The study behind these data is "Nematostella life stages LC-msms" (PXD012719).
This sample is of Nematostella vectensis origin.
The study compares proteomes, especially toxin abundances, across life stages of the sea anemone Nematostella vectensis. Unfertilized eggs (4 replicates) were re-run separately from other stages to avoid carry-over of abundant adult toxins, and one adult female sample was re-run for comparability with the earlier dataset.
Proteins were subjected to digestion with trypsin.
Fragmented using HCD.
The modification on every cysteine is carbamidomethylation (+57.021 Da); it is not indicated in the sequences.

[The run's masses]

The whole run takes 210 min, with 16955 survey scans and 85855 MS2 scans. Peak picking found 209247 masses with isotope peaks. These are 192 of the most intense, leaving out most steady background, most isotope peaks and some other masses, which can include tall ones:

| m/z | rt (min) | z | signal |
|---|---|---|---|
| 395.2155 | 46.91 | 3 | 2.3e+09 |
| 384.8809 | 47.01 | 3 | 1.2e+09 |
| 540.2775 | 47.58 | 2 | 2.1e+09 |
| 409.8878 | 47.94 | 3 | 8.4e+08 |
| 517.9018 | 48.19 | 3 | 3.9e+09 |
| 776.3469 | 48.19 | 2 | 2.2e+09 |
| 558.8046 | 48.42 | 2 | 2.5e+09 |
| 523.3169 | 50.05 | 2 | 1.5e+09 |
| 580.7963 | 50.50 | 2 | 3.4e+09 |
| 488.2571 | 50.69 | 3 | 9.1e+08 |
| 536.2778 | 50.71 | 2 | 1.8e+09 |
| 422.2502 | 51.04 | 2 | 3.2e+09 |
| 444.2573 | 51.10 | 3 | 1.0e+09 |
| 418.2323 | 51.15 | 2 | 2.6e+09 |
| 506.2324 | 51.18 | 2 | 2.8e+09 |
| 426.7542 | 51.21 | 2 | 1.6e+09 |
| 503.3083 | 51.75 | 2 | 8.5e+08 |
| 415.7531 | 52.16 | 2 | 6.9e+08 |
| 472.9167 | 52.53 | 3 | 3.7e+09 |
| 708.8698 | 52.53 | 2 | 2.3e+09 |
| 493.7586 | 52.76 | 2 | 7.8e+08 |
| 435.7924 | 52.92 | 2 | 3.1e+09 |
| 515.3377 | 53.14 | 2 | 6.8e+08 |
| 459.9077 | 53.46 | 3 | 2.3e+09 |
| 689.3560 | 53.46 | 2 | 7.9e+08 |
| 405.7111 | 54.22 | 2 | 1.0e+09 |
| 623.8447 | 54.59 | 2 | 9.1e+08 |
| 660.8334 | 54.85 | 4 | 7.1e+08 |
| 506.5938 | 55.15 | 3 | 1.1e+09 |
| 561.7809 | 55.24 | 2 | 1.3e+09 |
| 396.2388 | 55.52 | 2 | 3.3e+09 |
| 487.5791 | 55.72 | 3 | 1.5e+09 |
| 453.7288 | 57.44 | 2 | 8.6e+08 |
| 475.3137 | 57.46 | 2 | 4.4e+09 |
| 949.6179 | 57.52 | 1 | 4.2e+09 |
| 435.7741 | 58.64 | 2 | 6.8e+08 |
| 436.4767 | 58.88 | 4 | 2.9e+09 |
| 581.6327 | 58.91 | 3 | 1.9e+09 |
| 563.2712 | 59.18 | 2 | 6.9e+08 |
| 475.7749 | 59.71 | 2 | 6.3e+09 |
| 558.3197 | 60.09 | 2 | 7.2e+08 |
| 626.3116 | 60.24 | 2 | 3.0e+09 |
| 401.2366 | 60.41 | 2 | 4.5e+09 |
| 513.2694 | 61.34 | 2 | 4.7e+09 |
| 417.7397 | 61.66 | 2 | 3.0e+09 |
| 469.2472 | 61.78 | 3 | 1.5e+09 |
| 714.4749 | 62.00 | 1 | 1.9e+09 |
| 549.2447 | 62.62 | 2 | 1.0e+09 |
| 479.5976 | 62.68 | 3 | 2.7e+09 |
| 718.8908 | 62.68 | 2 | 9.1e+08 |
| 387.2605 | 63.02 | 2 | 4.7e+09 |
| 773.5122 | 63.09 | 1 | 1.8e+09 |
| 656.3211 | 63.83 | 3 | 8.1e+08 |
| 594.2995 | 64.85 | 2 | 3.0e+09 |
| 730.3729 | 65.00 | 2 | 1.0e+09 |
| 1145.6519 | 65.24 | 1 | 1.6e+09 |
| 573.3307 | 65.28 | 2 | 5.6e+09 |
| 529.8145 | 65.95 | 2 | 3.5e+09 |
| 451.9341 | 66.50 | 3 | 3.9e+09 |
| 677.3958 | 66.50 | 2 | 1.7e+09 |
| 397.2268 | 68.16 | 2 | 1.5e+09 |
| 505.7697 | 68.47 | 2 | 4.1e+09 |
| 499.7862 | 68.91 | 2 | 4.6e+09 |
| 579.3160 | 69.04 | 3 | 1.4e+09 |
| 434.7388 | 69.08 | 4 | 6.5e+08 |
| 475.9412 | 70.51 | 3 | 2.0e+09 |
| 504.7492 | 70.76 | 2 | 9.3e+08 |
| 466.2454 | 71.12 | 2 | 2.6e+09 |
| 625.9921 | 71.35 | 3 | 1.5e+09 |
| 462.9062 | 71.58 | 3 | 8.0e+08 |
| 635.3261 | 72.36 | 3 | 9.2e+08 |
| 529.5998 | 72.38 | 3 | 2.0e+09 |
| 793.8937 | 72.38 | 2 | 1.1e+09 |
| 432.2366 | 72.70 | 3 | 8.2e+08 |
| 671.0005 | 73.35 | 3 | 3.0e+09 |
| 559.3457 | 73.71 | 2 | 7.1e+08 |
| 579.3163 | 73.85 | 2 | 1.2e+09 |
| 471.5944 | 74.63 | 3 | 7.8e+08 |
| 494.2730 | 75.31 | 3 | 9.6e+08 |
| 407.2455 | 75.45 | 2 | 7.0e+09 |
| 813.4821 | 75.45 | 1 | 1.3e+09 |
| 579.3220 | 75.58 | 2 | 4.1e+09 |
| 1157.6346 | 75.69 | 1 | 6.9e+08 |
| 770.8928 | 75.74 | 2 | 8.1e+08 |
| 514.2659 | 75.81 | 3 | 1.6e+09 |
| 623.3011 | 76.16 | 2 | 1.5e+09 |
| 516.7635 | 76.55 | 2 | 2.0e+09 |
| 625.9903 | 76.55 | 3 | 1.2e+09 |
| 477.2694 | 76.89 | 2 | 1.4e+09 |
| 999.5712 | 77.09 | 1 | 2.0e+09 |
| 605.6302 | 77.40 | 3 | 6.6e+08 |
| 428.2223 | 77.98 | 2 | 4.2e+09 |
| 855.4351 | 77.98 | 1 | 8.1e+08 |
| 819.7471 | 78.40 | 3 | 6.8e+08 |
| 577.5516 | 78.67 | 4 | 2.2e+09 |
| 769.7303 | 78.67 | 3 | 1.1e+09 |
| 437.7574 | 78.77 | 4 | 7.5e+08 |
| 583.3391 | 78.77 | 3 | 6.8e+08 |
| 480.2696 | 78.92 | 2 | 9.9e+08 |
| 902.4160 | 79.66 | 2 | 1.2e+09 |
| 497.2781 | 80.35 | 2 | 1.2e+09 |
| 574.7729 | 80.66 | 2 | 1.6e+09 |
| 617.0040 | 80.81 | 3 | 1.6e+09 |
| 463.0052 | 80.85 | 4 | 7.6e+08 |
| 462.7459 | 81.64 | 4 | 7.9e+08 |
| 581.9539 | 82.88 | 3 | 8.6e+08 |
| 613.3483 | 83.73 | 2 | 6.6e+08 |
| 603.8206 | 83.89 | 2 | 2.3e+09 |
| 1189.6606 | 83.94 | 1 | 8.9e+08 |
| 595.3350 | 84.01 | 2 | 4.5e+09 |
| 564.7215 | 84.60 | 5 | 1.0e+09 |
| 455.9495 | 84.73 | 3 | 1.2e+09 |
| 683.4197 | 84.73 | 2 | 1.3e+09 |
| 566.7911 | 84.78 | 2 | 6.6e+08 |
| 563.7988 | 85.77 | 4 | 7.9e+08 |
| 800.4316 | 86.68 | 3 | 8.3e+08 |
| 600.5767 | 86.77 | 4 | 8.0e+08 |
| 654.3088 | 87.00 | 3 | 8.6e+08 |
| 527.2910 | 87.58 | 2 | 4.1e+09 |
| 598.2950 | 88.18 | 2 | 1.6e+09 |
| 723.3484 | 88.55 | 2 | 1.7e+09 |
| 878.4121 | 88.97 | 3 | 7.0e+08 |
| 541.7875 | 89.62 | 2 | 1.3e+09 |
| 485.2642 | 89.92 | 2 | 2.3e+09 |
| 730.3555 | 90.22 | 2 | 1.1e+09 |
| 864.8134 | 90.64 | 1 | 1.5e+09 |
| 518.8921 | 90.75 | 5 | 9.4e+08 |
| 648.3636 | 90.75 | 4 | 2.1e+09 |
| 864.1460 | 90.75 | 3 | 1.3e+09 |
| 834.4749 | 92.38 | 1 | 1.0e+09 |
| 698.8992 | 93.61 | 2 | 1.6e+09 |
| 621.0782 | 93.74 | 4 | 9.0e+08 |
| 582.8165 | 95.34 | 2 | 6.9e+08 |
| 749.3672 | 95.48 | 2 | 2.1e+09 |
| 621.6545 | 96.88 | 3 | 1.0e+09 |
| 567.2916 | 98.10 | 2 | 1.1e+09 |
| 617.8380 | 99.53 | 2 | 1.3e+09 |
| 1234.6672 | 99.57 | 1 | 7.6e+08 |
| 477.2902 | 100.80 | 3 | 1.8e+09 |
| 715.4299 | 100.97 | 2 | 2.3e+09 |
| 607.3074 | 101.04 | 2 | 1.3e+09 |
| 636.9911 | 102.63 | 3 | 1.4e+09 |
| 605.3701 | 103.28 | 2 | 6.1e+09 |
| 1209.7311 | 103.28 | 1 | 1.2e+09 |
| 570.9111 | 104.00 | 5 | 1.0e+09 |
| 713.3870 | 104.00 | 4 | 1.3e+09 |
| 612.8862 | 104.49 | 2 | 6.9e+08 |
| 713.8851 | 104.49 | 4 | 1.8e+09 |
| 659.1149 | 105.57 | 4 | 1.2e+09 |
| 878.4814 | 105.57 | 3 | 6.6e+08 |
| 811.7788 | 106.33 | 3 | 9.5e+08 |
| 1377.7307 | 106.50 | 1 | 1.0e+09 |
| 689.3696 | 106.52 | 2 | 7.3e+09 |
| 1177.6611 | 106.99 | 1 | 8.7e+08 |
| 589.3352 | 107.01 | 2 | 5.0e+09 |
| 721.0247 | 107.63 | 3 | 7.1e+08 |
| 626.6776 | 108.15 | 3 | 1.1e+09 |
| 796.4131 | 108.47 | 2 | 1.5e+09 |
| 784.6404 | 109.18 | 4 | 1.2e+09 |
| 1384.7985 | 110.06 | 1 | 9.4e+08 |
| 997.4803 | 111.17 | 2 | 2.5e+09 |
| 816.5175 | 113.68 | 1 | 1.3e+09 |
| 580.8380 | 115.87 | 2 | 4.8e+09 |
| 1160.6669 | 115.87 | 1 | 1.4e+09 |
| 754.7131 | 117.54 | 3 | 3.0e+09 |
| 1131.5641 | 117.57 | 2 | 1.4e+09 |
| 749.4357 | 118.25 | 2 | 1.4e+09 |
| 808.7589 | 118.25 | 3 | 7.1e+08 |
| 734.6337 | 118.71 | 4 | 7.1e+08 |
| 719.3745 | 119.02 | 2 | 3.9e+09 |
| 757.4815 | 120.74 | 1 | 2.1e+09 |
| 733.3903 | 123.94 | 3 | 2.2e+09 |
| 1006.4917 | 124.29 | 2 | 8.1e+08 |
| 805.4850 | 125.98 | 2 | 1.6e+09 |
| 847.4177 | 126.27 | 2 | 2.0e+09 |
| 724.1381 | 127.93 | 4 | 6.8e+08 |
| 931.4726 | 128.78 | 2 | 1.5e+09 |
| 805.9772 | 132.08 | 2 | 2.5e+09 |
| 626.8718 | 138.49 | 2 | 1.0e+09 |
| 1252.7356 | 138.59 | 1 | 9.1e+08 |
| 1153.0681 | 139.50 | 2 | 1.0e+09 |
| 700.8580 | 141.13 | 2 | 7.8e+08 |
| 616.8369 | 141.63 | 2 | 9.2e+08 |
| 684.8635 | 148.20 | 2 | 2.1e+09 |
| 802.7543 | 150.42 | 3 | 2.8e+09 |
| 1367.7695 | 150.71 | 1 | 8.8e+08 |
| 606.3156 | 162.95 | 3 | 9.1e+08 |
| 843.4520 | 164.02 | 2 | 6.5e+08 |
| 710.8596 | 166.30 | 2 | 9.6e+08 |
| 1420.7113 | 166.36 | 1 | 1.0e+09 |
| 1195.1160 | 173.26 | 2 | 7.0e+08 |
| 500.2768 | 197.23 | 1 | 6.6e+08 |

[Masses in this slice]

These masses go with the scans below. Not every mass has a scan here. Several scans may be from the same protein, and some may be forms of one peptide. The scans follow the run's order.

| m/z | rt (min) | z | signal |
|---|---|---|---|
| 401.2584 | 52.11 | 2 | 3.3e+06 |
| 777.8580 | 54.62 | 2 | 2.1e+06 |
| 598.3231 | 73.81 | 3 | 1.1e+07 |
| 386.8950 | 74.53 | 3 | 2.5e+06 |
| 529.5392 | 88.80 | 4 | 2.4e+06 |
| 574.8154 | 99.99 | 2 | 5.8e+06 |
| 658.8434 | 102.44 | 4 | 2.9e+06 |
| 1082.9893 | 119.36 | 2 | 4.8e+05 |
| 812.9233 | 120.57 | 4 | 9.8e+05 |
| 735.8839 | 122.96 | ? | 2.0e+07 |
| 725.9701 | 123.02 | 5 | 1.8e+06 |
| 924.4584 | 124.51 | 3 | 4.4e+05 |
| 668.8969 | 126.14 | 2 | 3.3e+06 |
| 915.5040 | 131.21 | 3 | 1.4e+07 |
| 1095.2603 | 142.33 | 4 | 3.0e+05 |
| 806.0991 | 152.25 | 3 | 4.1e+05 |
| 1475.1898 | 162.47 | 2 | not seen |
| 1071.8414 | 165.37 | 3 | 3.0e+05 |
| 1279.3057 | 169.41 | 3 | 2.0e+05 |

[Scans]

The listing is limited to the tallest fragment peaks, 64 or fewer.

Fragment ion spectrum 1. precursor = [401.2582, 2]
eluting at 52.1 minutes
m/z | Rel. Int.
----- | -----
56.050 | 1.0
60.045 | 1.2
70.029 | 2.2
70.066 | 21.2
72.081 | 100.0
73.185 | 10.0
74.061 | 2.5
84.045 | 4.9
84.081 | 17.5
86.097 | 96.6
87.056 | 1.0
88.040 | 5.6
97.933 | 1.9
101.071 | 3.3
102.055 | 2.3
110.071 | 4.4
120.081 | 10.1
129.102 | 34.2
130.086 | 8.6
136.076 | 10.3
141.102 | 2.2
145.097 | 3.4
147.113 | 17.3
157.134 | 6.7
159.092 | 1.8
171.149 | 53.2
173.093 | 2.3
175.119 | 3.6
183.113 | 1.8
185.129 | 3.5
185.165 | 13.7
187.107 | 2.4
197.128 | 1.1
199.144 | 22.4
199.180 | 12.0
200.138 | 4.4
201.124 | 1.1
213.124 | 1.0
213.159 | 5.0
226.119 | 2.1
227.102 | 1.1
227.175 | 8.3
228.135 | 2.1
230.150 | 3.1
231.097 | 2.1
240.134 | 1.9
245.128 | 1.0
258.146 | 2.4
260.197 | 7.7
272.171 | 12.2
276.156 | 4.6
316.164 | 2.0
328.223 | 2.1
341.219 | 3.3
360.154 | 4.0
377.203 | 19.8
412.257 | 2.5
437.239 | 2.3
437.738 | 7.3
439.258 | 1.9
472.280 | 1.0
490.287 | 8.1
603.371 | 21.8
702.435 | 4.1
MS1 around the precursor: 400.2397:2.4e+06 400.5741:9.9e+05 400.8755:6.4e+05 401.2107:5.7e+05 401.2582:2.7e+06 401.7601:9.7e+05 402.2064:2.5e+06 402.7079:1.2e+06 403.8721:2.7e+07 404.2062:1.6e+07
Shortlist: {"VVIITEK": 0.99}
Source protein: HSac2 domain-containing protein (NEMVEDRAFT_v1g127574, A7SQI5)
Matched peaks: y1+ at 147.11, y2+ at 276.16, y3+ at 377.20, y4+ at 490.29, y5+ at 603.37, y6+ at 702.44, b2+ at 199.14, y1-H2O+ at 129.10, y1-NH3+ at 130.09, y2-H2O+ at 258.15, y4-H2O+ at 472.28, a2+ at 171.15, internal VI-CO at 185.17, internal II-CO at 199.18, internal VI at 213.16, internal II at 227.18, internal TE at 231.10, internal IIT at 328.22, imm. V at 72.08, imm. T at 74.06, imm. E-H2O at 84.05, imm. K-NH3 at 84.08, imm. L/I at 86.10, imm. E at 102.06

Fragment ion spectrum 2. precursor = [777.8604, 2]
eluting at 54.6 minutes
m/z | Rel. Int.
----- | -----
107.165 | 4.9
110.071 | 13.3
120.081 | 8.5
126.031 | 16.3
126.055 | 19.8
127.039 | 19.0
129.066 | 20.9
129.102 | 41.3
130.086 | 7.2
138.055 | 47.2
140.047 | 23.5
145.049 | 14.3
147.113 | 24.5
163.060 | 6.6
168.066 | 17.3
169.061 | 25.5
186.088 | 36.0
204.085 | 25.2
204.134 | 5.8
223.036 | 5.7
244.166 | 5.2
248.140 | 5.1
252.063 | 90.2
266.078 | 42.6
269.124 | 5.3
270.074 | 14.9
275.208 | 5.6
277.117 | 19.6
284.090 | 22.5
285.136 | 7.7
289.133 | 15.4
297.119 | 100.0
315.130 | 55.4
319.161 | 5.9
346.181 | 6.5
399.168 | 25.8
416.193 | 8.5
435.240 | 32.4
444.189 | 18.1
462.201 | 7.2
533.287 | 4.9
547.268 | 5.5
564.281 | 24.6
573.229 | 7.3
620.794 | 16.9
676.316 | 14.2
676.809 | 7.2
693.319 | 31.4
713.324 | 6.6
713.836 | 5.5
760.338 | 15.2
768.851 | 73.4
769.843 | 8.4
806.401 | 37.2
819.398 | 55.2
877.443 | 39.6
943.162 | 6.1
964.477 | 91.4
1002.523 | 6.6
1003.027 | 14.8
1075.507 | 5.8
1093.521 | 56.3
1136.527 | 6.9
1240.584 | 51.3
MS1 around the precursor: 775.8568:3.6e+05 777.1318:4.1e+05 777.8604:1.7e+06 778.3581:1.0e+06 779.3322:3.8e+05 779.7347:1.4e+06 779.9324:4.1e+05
Shortlist: {"EGQFESALEECKK": 0.99}
Source protein: HSac2 domain-containing protein (NEMVEDRAFT_v1g127574, A7SQI5)
Matched peaks: y1+ at 147.11, y2+ at 275.21, y3+ at 435.24, y4+ at 564.28, y5+ at 693.32, y6+ at 806.40, y7+ at 877.44, y8+ at 964.48, y9+ at 1093.52, y9++ at 547.27, y10+ at 1240.58, y10++ at 620.79, b3+ at 315.13, b4+ at 462.20, y1-H2O+ at 129.10, y1-NH3+ at 130.09, y9-H2O+ at 1075.51, y11-NH3++ at 676.32, b2-H2O+ at 169.06, b3-H2O+ at 297.12, b4-H2O+ at 444.19, b5-H2O+ at 573.23, prec-H2O++ at 768.85, internal GQ at 186.09, internal FE at 277.12, internal CK at 289.13, imm. F at 120.08

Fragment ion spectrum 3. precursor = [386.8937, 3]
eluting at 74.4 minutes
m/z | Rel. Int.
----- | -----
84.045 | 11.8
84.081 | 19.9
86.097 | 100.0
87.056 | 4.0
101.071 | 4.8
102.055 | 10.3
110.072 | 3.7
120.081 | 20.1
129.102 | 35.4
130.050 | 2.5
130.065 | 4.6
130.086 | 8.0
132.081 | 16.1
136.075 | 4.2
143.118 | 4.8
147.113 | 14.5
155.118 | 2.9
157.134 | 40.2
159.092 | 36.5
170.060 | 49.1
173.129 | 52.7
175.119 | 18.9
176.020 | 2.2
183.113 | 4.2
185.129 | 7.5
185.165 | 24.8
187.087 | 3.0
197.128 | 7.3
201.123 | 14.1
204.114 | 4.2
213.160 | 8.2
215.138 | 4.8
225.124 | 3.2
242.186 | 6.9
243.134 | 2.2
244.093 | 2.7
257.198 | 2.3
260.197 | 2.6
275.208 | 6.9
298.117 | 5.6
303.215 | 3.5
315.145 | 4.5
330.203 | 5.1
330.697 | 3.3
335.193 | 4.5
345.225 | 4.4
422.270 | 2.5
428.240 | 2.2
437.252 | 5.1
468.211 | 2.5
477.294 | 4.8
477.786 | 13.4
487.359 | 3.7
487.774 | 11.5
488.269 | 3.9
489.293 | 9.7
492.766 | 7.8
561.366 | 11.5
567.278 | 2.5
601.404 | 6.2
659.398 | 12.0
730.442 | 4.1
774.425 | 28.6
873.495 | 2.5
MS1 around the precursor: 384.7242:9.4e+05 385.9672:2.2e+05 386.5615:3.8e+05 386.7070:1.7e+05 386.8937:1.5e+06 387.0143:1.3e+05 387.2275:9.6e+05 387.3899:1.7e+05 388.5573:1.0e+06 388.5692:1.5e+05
Shortlist: {"ALTVDGIWKR": 0.99}
Source protein: Uncharacterized protein (NEMVEDRAFT_v1g247432, A7SU74)
Matched peaks: y1+ at 175.12, y2+ at 303.22, y3+ at 489.29, y5+ at 659.40, y5++ at 330.20, y6+ at 774.43, y7+ at 873.50, y7++ at 437.25, y8++ at 487.77, b2+ at 185.13, a2+ at 157.13, imm. K-NH3 at 84.08, imm. L/I at 86.10, imm. W at 159.09

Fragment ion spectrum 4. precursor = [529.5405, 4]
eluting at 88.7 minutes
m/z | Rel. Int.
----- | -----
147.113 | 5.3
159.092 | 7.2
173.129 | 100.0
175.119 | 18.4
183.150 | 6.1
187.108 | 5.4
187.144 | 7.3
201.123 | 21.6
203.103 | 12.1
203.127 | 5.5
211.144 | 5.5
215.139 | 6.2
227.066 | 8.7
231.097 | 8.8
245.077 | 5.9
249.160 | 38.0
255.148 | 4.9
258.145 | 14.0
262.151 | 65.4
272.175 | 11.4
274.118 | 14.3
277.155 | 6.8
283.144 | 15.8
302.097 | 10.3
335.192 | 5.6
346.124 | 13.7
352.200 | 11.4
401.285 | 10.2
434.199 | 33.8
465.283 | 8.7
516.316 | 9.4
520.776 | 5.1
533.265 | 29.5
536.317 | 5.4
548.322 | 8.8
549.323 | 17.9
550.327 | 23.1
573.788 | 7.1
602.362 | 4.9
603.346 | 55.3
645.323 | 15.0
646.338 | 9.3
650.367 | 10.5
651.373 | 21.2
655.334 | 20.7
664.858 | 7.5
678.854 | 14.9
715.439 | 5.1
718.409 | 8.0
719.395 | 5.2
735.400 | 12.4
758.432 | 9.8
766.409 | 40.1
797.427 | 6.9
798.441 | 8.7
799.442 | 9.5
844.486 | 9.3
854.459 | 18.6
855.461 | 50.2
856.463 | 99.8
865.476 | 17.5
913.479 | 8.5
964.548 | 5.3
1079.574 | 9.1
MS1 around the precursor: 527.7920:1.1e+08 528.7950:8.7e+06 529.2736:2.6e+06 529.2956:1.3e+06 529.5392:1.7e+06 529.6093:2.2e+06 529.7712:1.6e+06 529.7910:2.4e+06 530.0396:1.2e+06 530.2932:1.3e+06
Shortlist: {"LTHLAFNPDHPILIVGDSR": 0.99}
Source protein: Uncharacterized protein (NEMVEDRAFT_v1g190388, A7SJC7)
Matched peaks: y1+ at 175.12, y2+ at 262.15, y4+ at 434.20, y5+ at 533.27, b2+ at 215.14, b3+ at 352.20, b4+ at 465.28, b5+ at 536.32, b7+ at 797.43, b10++ at 573.79, b12++ at 678.85, b13++ at 735.40, a2+ at 187.14
Likely interfering peptide: YLTEDVFNSLKEK/3 at m/z 529.28, with y1+ at 147.11, b2+ at 277.16, y6+ at 718.41, y7+ at 865.48, y8+ at 964.55, y9+ at 1079.57

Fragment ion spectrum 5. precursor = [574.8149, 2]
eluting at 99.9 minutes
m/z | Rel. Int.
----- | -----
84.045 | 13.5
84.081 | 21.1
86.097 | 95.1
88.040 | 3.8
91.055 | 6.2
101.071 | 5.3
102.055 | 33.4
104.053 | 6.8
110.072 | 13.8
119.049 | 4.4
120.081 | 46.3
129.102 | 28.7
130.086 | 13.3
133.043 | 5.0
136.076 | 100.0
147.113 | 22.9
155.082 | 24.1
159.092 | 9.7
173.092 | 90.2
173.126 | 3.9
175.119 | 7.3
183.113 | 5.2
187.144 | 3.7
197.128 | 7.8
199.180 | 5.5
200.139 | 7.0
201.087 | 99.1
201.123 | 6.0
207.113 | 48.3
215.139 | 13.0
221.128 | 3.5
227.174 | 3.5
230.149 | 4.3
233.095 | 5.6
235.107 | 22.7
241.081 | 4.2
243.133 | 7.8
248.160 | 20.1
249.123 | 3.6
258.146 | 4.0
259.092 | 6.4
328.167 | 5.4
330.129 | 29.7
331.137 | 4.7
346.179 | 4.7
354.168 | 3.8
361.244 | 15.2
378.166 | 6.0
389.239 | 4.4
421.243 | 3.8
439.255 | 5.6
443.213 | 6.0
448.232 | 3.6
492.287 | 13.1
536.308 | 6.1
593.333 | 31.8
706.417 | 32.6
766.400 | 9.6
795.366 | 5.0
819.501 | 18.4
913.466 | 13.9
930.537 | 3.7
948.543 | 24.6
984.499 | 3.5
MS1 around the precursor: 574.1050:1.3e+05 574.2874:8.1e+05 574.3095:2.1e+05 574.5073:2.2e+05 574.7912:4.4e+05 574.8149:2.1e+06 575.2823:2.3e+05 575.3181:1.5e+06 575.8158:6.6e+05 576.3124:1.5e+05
Shortlist: {"AEELLTMLTK": 0.99}
Source protein: Uncharacterized protein (NEMVEDRAFT_v1g247432, A7SU74)
Matched peaks: y1+ at 147.11, y2+ at 248.16, y3+ at 361.24, y4+ at 492.29, y5+ at 593.33, y6+ at 706.42, y7+ at 819.50, y8+ at 948.54, b2+ at 201.09, b3+ at 330.13, b4+ at 443.21, y1-H2O+ at 129.10, y1-NH3+ at 130.09, y2-H2O+ at 230.15, y8-H2O+ at 930.54, b9-H2O+ at 984.50, a2+ at 173.09, internal LT-CO at 187.14, internal LT-H2O at 197.13, internal LL-CO at 199.18, internal LT at 215.14, internal LL at 227.17, internal TM at 233.10, internal EE-H2O at 241.08, internal EL at 243.13, internal EE at 259.09, internal LTM-H2O at 328.17, internal LTM at 346.18, imm. E-H2O at 84.05, imm. K-NH3 at 84.08, imm. L/I at 86.10, imm. E at 102.06, imm. M at 104.05

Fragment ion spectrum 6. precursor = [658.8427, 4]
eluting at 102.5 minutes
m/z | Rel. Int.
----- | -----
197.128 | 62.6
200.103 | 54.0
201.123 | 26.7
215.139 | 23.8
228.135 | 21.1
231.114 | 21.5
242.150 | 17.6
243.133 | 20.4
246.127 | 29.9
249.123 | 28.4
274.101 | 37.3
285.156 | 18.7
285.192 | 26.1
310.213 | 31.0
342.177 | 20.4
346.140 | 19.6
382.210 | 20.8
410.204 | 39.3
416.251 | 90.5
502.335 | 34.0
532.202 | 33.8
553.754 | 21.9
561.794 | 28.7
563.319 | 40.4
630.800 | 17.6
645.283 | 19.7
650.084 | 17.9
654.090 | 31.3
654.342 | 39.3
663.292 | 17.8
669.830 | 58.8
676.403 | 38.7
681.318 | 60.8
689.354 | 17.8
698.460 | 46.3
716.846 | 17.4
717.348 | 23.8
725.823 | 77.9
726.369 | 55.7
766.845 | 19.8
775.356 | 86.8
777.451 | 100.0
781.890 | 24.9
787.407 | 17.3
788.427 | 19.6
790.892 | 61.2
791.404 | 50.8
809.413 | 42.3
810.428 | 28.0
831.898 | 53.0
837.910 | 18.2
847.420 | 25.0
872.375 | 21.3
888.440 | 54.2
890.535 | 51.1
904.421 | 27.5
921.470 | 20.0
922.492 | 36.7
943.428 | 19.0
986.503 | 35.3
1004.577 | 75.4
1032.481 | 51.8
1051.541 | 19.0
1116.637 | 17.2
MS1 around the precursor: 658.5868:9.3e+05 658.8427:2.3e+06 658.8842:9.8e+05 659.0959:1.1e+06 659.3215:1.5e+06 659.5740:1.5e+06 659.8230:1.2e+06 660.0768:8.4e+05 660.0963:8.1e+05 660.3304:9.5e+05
Shortlist: {"QLIKPDDQLELSEAELKEEFTR with an M+1 precursor": 0.95}
Source protein: Uncharacterized protein (NEMVEDRAFT_v1g190388, A7SJC7)
Matched peaks: y5+ at 681.32, y6+ at 809.41, y7+ at 922.49, y8+ at 1051.54, y9++ at 561.79, y11++ at 669.83, y12++ at 726.37, y13++ at 790.89, y14++ at 847.42, b2+ at 242.15, b7+ at 810.43, y6-H2O+ at 791.40, y13-H2O++ at 781.89, b8-NH3+ at 921.47, prec-H2O++++ at 654.09, prec-NH3++++ at 654.34

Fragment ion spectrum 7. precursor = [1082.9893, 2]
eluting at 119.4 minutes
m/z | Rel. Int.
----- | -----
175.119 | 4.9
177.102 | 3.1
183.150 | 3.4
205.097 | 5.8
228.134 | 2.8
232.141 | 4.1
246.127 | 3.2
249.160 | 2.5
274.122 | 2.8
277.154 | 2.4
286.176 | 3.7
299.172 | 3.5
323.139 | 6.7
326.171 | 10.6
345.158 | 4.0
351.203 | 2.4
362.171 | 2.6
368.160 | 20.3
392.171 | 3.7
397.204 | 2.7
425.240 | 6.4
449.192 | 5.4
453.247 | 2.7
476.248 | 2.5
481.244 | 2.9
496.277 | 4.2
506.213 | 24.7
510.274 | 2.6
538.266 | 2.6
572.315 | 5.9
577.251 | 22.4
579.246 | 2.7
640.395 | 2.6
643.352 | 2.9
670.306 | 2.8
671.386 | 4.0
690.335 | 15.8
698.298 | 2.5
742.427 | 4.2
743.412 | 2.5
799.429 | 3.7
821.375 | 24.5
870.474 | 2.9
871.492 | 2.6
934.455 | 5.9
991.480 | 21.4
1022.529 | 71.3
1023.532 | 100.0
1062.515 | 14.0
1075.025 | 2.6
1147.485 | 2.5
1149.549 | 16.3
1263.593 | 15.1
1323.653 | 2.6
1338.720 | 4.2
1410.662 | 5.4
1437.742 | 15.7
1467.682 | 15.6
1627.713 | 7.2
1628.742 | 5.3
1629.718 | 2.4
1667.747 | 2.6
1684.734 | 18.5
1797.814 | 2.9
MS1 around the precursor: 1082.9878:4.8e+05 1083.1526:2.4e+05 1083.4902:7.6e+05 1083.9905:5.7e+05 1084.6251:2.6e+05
Shortlist: {"GFYLGCGFNSAGIMLAGGCGR": 0.99}
Source protein: Sarcosine dehydrogenase, mitochondrial (NEMVEDRAFT_v1g174872, A7SVT6)
Matched peaks: y1+ at 175.12, y2+ at 232.14, y3+ at 392.17, y4+ at 449.19, y5+ at 506.21, y6+ at 577.25, y7+ at 690.34, y8+ at 821.38, y9+ at 934.46, y10+ at 991.48, y11+ at 1062.52, y12+ at 1149.55, y13+ at 1263.59, y14+ at 1410.66, y15+ at 1467.68, y16+ at 1627.71, y17+ at 1684.73, y18+ at 1797.81, b2+ at 205.10, b3+ at 368.16, b4+ at 481.24, b5+ at 538.27, b6+ at 698.30, a2+ at 177.10, a4+ at 453.25, a5+ at 510.27, a6+ at 670.31, internal YL-CO at 249.16, internal YL at 277.15, internal LAGG at 299.17

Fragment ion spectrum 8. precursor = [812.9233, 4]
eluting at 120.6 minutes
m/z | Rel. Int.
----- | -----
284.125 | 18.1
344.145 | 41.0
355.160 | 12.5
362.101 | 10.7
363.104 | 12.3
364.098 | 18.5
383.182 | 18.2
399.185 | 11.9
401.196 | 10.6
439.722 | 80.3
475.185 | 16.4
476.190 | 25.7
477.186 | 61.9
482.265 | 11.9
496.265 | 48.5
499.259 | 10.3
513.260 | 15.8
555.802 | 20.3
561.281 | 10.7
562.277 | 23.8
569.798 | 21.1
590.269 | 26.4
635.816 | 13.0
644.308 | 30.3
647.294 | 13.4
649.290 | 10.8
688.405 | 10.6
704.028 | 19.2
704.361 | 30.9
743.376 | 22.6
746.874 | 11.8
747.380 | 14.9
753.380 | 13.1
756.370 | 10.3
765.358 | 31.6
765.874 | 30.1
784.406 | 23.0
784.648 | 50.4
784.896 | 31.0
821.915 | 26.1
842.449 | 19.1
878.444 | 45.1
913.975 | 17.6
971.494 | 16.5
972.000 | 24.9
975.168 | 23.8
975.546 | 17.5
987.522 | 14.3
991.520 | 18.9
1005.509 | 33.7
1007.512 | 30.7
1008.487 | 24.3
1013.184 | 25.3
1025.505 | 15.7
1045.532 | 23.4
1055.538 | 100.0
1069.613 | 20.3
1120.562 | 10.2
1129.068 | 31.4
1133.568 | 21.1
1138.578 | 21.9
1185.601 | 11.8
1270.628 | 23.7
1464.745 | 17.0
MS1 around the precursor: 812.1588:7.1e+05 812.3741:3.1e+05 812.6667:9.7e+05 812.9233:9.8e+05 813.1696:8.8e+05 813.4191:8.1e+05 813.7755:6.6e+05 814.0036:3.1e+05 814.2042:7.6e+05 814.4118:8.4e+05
Shortlist: {"LPDGSGITHLFPADALLSTAHQYVVSHTGSR with an M+1 precursor": 0.99}
Source protein: UBX domain-containing protein 4 (NEMVEDRAFT_v1g100873, A7S1H1)
Matched peaks: y6+ at 644.31, y7+ at 743.38, y8+ at 842.45, y9+ at 1005.51, y10+ at 1133.57, y11+ at 1270.63, y11++ at 635.82, y15++ at 821.92, y17++ at 913.98, y18++ at 971.49, y20++ at 1055.54, y20+++ at 704.03, y21++ at 1129.07, y22++ at 1185.60, y29+++ at 1013.18, y30+++ at 1045.53, b9+ at 878.44, b9++ at 439.72, b10+ at 991.52, b10++ at 496.27, b11+ at 1138.58, b11++ at 569.80, b15++ at 746.87, y14-H2O++ at 756.37, b11-H2O+ at 1120.56, internal PAD at 284.13, internal PADA at 355.16, y20+++ 13C at 704.36, b15++ 13C at 747.38, y18++ 13C at 972.00

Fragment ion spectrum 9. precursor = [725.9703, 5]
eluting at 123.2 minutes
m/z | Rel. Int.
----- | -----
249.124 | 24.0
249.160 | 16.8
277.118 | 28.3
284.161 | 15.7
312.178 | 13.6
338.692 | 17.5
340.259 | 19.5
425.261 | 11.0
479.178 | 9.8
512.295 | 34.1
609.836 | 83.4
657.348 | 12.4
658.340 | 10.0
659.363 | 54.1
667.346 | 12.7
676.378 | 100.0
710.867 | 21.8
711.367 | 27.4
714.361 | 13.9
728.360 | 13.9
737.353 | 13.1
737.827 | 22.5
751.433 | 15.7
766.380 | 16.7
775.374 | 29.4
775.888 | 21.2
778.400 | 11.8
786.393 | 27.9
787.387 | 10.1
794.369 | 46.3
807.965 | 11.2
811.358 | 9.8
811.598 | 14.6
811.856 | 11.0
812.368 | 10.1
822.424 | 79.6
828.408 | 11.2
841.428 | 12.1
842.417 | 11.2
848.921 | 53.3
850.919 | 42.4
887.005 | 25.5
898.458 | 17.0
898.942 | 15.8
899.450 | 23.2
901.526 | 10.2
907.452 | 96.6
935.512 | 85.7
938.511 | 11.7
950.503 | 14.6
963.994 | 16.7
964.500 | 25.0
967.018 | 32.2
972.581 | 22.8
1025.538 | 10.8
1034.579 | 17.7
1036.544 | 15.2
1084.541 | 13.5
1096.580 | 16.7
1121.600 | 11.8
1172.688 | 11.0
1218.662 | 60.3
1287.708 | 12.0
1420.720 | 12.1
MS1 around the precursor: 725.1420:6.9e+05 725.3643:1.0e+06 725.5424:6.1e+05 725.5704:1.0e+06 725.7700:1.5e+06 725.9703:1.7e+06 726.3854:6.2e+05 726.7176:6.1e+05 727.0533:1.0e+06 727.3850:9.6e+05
Shortlist: {"ILIVDWDIHHGNGTQNLFESDPSVLYFSLHR with an M+3 precursor": 0.98}
Source protein: Histone deacetylase domain-containing protein (NEMVEDRAFT_v1g11424, A7SSG8)
Matched peaks: y2+ at 312.18, y3+ at 425.26, y4+ at 512.30, y5+ at 659.36, y6+ at 822.42, y7+ at 935.51, y8+ at 1034.58, y9+ at 1121.60, y10+ at 1218.66, y10++ at 609.84, y11++ at 667.35, y12+ at 1420.72, y12++ at 710.87, y14++ at 848.92, b3+ at 340.26, b14++ at 786.39, b16++ at 907.45, b17++ at 963.99, y11-H2O++ at 658.34, y13-H2O++ at 766.38, b15-H2O++ at 841.43, b16-NH3++ at 898.94, internal FE-CO at 249.12, internal FE at 277.12, internal PSV at 284.16, internal FESD at 479.18, y12++ 13C at 711.37, b16-NH3++ 13C at 899.45, b17++ 13C at 964.50

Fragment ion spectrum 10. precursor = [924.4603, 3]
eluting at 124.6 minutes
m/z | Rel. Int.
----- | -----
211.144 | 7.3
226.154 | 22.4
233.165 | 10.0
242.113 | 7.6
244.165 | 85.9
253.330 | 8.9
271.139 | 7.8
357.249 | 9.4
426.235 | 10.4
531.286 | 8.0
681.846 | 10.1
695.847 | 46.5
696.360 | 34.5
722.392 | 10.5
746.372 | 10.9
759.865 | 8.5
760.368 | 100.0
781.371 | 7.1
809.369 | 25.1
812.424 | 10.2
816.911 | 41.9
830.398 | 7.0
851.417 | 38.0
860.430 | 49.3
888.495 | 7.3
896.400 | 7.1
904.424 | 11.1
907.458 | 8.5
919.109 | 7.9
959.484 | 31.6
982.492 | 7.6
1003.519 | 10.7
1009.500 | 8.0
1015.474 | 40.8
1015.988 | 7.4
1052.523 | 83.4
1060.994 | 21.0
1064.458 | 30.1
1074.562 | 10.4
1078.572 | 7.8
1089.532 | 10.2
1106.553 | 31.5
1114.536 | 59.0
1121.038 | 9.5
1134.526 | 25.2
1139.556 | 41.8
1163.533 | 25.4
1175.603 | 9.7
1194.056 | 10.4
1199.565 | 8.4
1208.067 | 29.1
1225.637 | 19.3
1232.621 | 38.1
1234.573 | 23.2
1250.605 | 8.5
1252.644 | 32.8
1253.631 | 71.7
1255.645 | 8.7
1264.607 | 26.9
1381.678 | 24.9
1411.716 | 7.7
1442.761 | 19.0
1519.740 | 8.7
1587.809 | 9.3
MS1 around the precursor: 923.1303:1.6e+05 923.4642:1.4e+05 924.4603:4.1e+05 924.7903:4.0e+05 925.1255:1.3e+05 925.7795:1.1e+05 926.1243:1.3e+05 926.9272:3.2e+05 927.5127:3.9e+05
Shortlist: {"IGRDQELFFFHELSPGSCFFLPK": 0.99}
Source protein: threonine--tRNA ligase (NEMVEDRAFT_v1g219591, A7SYN6)
Matched peaks: y2+ at 244.17, y3+ at 357.25, y9+ at 1052.52, y10+ at 1139.56, y11+ at 1252.64, y12+ at 1381.68, b7+ at 812.42, b8+ at 959.48, b9+ at 1106.55, b10+ at 1253.63, b11++ at 695.85, b12+ at 1519.74, b12++ at 760.37, b13++ at 816.91, b14++ at 860.43, b18++ at 1060.99, b19++ at 1134.53, b20++ at 1208.07, b21++ at 1264.61, y2-H2O+ at 226.15, b9-NH3+ at 1089.53, b14-H2O++ at 851.42, a9+ at 1078.57, a10+ at 1225.64, internal LP at 211.14, internal SPG at 242.11

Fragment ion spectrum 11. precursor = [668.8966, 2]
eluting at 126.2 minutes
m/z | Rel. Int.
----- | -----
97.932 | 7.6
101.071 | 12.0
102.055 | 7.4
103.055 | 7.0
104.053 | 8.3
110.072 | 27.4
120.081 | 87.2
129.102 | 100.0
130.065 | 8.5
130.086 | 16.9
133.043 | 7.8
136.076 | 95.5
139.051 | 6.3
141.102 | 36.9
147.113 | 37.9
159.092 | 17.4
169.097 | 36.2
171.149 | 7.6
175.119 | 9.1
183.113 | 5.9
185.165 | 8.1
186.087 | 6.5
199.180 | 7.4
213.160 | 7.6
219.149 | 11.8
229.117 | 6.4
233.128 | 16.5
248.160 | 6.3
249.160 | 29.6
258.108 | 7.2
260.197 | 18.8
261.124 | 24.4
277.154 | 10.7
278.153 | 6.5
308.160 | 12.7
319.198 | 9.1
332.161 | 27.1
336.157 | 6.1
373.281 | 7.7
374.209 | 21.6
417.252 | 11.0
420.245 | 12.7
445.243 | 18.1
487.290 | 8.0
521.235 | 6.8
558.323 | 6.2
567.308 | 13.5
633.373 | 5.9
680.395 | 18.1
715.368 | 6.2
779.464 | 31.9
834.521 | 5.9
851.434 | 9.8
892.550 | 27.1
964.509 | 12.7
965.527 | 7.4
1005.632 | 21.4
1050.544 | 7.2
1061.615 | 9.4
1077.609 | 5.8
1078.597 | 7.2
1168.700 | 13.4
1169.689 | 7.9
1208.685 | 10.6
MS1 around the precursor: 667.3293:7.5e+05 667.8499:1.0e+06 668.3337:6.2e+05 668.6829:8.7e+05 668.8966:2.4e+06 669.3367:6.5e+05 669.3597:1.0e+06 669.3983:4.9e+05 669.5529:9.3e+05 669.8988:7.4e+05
Shortlist: {"KFDEFLALLLK": 0.99}
Source protein: Uncharacterized protein (NEMVEDRAFT_v1g247432, A7SU74)
Matched peaks: y1+ at 147.11, y2+ at 260.20, y3+ at 373.28, y9+ at 1061.62, y10+ at 1208.69, b7+ at 851.43, b8+ at 964.51, b9+ at 1077.61, y1-H2O+ at 129.10, y1-NH3+ at 130.09, imm. E at 102.06, imm. F at 120.08

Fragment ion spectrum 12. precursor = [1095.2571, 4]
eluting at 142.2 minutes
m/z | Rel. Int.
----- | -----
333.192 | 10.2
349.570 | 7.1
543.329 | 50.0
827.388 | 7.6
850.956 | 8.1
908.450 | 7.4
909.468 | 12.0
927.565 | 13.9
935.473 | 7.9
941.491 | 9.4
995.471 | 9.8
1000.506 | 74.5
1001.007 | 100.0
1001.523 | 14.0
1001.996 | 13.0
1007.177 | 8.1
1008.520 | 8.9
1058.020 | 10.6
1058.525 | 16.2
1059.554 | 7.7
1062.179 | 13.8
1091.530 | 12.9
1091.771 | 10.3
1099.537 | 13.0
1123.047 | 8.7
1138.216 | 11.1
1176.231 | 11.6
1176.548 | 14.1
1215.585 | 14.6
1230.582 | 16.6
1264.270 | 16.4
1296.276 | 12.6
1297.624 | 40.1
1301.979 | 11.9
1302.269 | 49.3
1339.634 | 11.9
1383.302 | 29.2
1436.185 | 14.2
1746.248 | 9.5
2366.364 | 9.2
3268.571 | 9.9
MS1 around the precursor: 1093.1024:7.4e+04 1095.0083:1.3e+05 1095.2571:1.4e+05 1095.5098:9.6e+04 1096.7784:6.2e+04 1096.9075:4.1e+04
Shortlist: {"MVNQNTYDDIAQDFKYWEDPSDEFREPDGTLLPLWK with an M+2 precursor": 0.25, "MVNQN[Deamidated]TYDDIAQDFKYWEDPSDEFREPDGTLLPLWK with an M+1 precursor": 0.15, "MVN[Deamidated]QNTYDDIAQDFKYWEDPSDEFREPDGTLLPLWK with an M+1 precursor": 0.15}
The extra dalton could be deamidation or an isotope peak.
Source protein: Uncharacterized protein (NEMVEDRAFT_v1g190388, A7SJC7), if the peptide is right
Matched peaks for the leading candidate: y2+ at 333.19, y4+ at 543.33, y8+ at 927.57, y14++ at 850.96, y17++ at 1000.51, y18++ at 1058.02, y20++ at 1215.59, y17++ 13C at 1001.01, y18++ 13C at 1058.53

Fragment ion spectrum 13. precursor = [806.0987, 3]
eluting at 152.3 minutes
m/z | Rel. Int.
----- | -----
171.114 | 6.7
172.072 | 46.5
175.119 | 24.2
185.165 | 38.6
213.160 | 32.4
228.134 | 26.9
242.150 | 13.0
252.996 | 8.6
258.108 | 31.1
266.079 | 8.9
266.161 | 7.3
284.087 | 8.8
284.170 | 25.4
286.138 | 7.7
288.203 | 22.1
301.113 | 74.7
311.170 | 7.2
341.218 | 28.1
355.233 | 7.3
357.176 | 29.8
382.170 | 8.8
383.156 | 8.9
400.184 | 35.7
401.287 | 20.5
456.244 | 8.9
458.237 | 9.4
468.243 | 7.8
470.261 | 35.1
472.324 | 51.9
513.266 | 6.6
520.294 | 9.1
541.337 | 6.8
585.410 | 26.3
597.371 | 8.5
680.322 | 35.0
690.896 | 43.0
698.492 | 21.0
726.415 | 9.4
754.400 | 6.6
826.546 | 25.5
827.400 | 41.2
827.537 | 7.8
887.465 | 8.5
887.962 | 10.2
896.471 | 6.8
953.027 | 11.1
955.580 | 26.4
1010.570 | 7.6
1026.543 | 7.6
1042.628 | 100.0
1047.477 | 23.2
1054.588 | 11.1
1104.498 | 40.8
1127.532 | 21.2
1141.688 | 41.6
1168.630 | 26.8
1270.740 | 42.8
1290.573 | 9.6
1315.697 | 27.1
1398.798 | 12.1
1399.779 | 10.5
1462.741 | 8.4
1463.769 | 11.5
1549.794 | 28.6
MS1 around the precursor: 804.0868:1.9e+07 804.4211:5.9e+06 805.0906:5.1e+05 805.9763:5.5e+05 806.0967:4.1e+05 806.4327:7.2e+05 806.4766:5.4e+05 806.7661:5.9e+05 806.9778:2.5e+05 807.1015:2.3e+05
Shortlist: {"NGEVLLGALSFFNTNLETLVHK": 0.99}
Source protein: AH domain-containing protein (NEMVEDRAFT_v1g80242, A7RFY9)
Matched peaks: y2+ at 284.17, y5+ at 597.37, y6+ at 726.42, y9+ at 1054.59, y10+ at 1168.63, y11+ at 1315.70, y12+ at 1462.74, y13+ at 1549.79, b2+ at 172.07, b3+ at 301.11, b4+ at 400.18, b5+ at 513.27, b8+ at 754.40, b14+ at 1463.77, y2-H2O+ at 266.16, y16-NH3++ at 887.47, b3-NH3+ at 284.09, b4-H2O+ at 382.17, b4-NH3+ at 383.16, internal LGA at 242.15, internal GEV at 286.14, internal LLGA at 355.23, internal NLE at 357.18, y16-NH3++ 13C at 887.96
Likely interfering peptide: IVQEVSEQLIALLR/2 at m/z 805.98, with y1+ at 175.12, b2+ at 213.16, y2+ at 288.20, b3+ at 341.22, y3+ at 401.29, b4+ at 470.26, y4+ at 472.32, y5+ at 585.41, y6+ at 698.49, y7+ at 826.55, b9+ at 1026.54, y9+ at 1042.63, y10+ at 1141.69, y11+ at 1270.74, y12+ at 1398.80

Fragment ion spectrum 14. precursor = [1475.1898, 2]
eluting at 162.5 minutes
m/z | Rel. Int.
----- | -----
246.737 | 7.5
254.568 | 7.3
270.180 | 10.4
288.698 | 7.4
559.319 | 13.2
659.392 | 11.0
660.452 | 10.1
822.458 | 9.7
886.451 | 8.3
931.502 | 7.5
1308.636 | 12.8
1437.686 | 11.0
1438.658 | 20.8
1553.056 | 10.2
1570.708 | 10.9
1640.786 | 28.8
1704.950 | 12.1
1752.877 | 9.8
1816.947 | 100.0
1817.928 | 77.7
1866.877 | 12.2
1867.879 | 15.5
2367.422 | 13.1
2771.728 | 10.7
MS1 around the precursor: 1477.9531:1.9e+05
Shortlist: {"GVLACLDGYMNIAMEQTEEYVNGQLK with an M+3 precursor": 0.55}
Source protein: U6 snRNA-associated Sm-like protein LSm6 (NEMVEDRAFT_v1g193817, A7SUU3), if the peptide is right
Matched peaks: y5+ at 559.32, y11+ at 1308.64, y12+ at 1437.69, y16+ at 1866.88, b3+ at 270.18, y16+ 13C at 1867.88

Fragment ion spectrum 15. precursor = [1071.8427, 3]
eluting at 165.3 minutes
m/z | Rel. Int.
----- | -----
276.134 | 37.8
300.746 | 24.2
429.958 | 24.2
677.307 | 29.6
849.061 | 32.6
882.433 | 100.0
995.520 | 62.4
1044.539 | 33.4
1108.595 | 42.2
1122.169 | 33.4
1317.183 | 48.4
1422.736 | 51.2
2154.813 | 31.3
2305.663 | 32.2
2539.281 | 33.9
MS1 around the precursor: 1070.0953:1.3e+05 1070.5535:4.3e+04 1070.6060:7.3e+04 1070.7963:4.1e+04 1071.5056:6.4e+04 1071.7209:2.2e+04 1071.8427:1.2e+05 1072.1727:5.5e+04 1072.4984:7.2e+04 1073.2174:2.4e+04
Shortlist: {"FQQDDAHIFCTADQIGQEIISCLDFLK with an M+1 precursor": 0.60}
Source protein: threonine--tRNA ligase (NEMVEDRAFT_v1g219591, A7SYN6), if the peptide is right
Matched peaks: y7+ at 882.43, y8+ at 995.52, y9+ at 1108.60, y12+ at 1422.74, b2+ at 276.13

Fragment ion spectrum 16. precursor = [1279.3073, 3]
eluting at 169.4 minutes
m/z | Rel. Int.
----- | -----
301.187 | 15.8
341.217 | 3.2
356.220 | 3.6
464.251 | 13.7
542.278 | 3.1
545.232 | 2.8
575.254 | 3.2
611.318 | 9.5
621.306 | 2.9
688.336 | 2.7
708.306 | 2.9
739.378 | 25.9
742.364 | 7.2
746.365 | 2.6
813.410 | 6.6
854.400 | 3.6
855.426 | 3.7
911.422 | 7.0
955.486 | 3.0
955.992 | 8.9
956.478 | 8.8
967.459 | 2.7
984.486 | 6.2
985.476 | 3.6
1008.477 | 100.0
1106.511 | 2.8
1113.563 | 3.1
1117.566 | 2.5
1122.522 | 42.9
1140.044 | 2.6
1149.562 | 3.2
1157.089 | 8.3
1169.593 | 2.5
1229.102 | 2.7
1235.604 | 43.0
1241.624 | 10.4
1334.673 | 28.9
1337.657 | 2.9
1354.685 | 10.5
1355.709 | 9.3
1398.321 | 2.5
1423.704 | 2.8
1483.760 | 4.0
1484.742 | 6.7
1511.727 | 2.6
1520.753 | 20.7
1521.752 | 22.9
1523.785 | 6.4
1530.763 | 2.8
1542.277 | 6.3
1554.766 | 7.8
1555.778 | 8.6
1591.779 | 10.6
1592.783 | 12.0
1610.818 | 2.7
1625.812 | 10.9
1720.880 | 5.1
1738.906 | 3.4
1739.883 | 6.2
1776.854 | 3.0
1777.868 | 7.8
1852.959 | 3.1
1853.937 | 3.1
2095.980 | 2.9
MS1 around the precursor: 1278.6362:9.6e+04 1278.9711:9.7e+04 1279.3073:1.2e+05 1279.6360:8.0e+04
Shortlist: {"IELWNQAEKELEAALNGFGQAWVLNPGDGAFYGPK with an M+3 precursor": 0.90, "IELWNQAEKELEAALN[Deamidated]GFGQAWVLNPGDGAFYGPK with an M+2 precursor": 0.05}
The extra dalton could be deamidation or an isotope peak.
Source protein: threonine--tRNA ligase (NEMVEDRAFT_v1g219591, A7SYN6)
Matched peaks for the leading candidate: y3+ at 301.19, y4+ at 464.25, y5+ at 611.32, y7+ at 739.38, y8+ at 854.40, y9+ at 911.42, y10+ at 1008.48, y11+ at 1122.52, y12+ at 1235.60, y13+ at 1334.67, y14+ at 1520.75, y15+ at 1591.78, y17+ at 1776.85, y22++ at 1140.04, b3+ at 356.22, b7+ at 855.43, b8+ at 984.49, b10+ at 1241.62, b10++ at 621.31, b11+ at 1354.69, b12+ at 1483.76, b12++ at 742.36, b13+ at 1554.77, b14+ at 1625.81, b14++ at 813.41, b15+ at 1738.91, b16+ at 1852.96, b17++ at 955.49, b21++ at 1157.09, b8-NH3+ at 967.46, b11-NH3+ at 1337.66, b15-H2O+ at 1720.88, a8+ at 956.48, internal PGDGAF at 545.23, b17++ 13C at 955.99, y14+ 13C at 1521.75, b13+ 13C at 1555.78, y15+ 13C at 1592.78, y17+ 13C at 1777.87

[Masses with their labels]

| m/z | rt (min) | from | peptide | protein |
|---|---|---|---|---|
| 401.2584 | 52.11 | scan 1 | VVIITEK | HSac2 domain-containing protein (A7SQI5) |
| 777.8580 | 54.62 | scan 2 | EGQFESALEECKK | HSac2 domain-containing protein (A7SQI5) |
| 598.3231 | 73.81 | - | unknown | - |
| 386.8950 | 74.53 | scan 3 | ALTVDGIWKR | Uncharacterized protein (A7SU74) |
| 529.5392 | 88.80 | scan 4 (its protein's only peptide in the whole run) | LTHLAFNPDHPILIVGDSR | Uncharacterized protein (A7SJC7) (rests on one peptide) |
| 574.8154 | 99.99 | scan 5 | AEELLTMLTK | Uncharacterized protein (A7SU74) |
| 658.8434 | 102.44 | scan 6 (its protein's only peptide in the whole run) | QLIKPDDQLELSEAELKEEFTR with an M+1 precursor | Uncharacterized protein (A7SJC7) (rests on one peptide) |
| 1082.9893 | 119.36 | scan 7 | GFYLGCGFNSAGIMLAGGCGR | Sarcosine dehydrogenase, mitochondrial (A7SVT6) |
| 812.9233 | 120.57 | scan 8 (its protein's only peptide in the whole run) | LPDGSGITHLFPADALLSTAHQYVVSHTGSR with an M+1 precursor | UBX domain-containing protein 4 (A7S1H1) (rests on one peptide) |
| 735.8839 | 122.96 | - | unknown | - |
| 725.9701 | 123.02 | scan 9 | ILIVDWDIHHGNGTQNLFESDPSVLYFSLHR with an M+3 precursor | Histone deacetylase domain-containing protein (A7SSG8) |
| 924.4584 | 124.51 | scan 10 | IGRDQELFFFHELSPGSCFFLPK | threonine--tRNA ligase (A7SYN6) |
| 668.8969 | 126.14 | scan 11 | KFDEFLALLLK | Uncharacterized protein (A7SU74) |
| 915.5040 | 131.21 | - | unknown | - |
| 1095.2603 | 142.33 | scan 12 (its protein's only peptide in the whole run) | MVNQNTYDDIAQDFKYWEDPSDEFREPDGTLLPLWK with an M+2 precursor (only a guess) | Uncharacterized protein (A7SJC7), if the peptide is right (rests on one peptide) |
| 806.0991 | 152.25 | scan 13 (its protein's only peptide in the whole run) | NGEVLLGALSFFNTNLETLVHK | AH domain-containing protein (A7RFY9) (rests on one peptide) |
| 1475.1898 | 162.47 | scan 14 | GVLACLDGYMNIAMEQTEEYVNGQLK with an M+3 precursor (uncertain) | U6 snRNA-associated Sm-like protein LSm6 (A7SUU3), if the peptide is right |
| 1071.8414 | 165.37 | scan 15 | FQQDDAHIFCTADQIGQEIISCLDFLK with an M+1 precursor (uncertain) | threonine--tRNA ligase (A7SYN6), if the peptide is right |
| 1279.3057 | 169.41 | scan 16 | IELWNQAEKELEAALNGFGQAWVLNPGDGAFYGPK with an M+3 precursor | threonine--tRNA ligase (A7SYN6) |

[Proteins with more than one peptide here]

- Scans 1 and 2: 2 peptides of HSac2 domain-containing protein (NEMVEDRAFT_v1g127574, A7SQI5). These scans cover residues 6-18 and 47-53 of its 212 residues.
- Scans 3, 5 and 11: 3 peptides of Uncharacterized protein (NEMVEDRAFT_v1g247432, A7SU74). These scans cover residues 61-70, 163-173 and 374-383 of its 440 residues.
- Scans 4 and 6: 2 peptides of Uncharacterized protein (NEMVEDRAFT_v1g190388, A7SJC7). These scans cover residues 16-37 and 601-619 of its 665 residues. Scan 12 may belong here too.
- Scans 10 and 16: 2 peptides of threonine--tRNA ligase (NEMVEDRAFT_v1g219591, A7SYN6). These scans cover residues 162-184 and 345-379 of its 559 residues. Scan 15 may belong here too.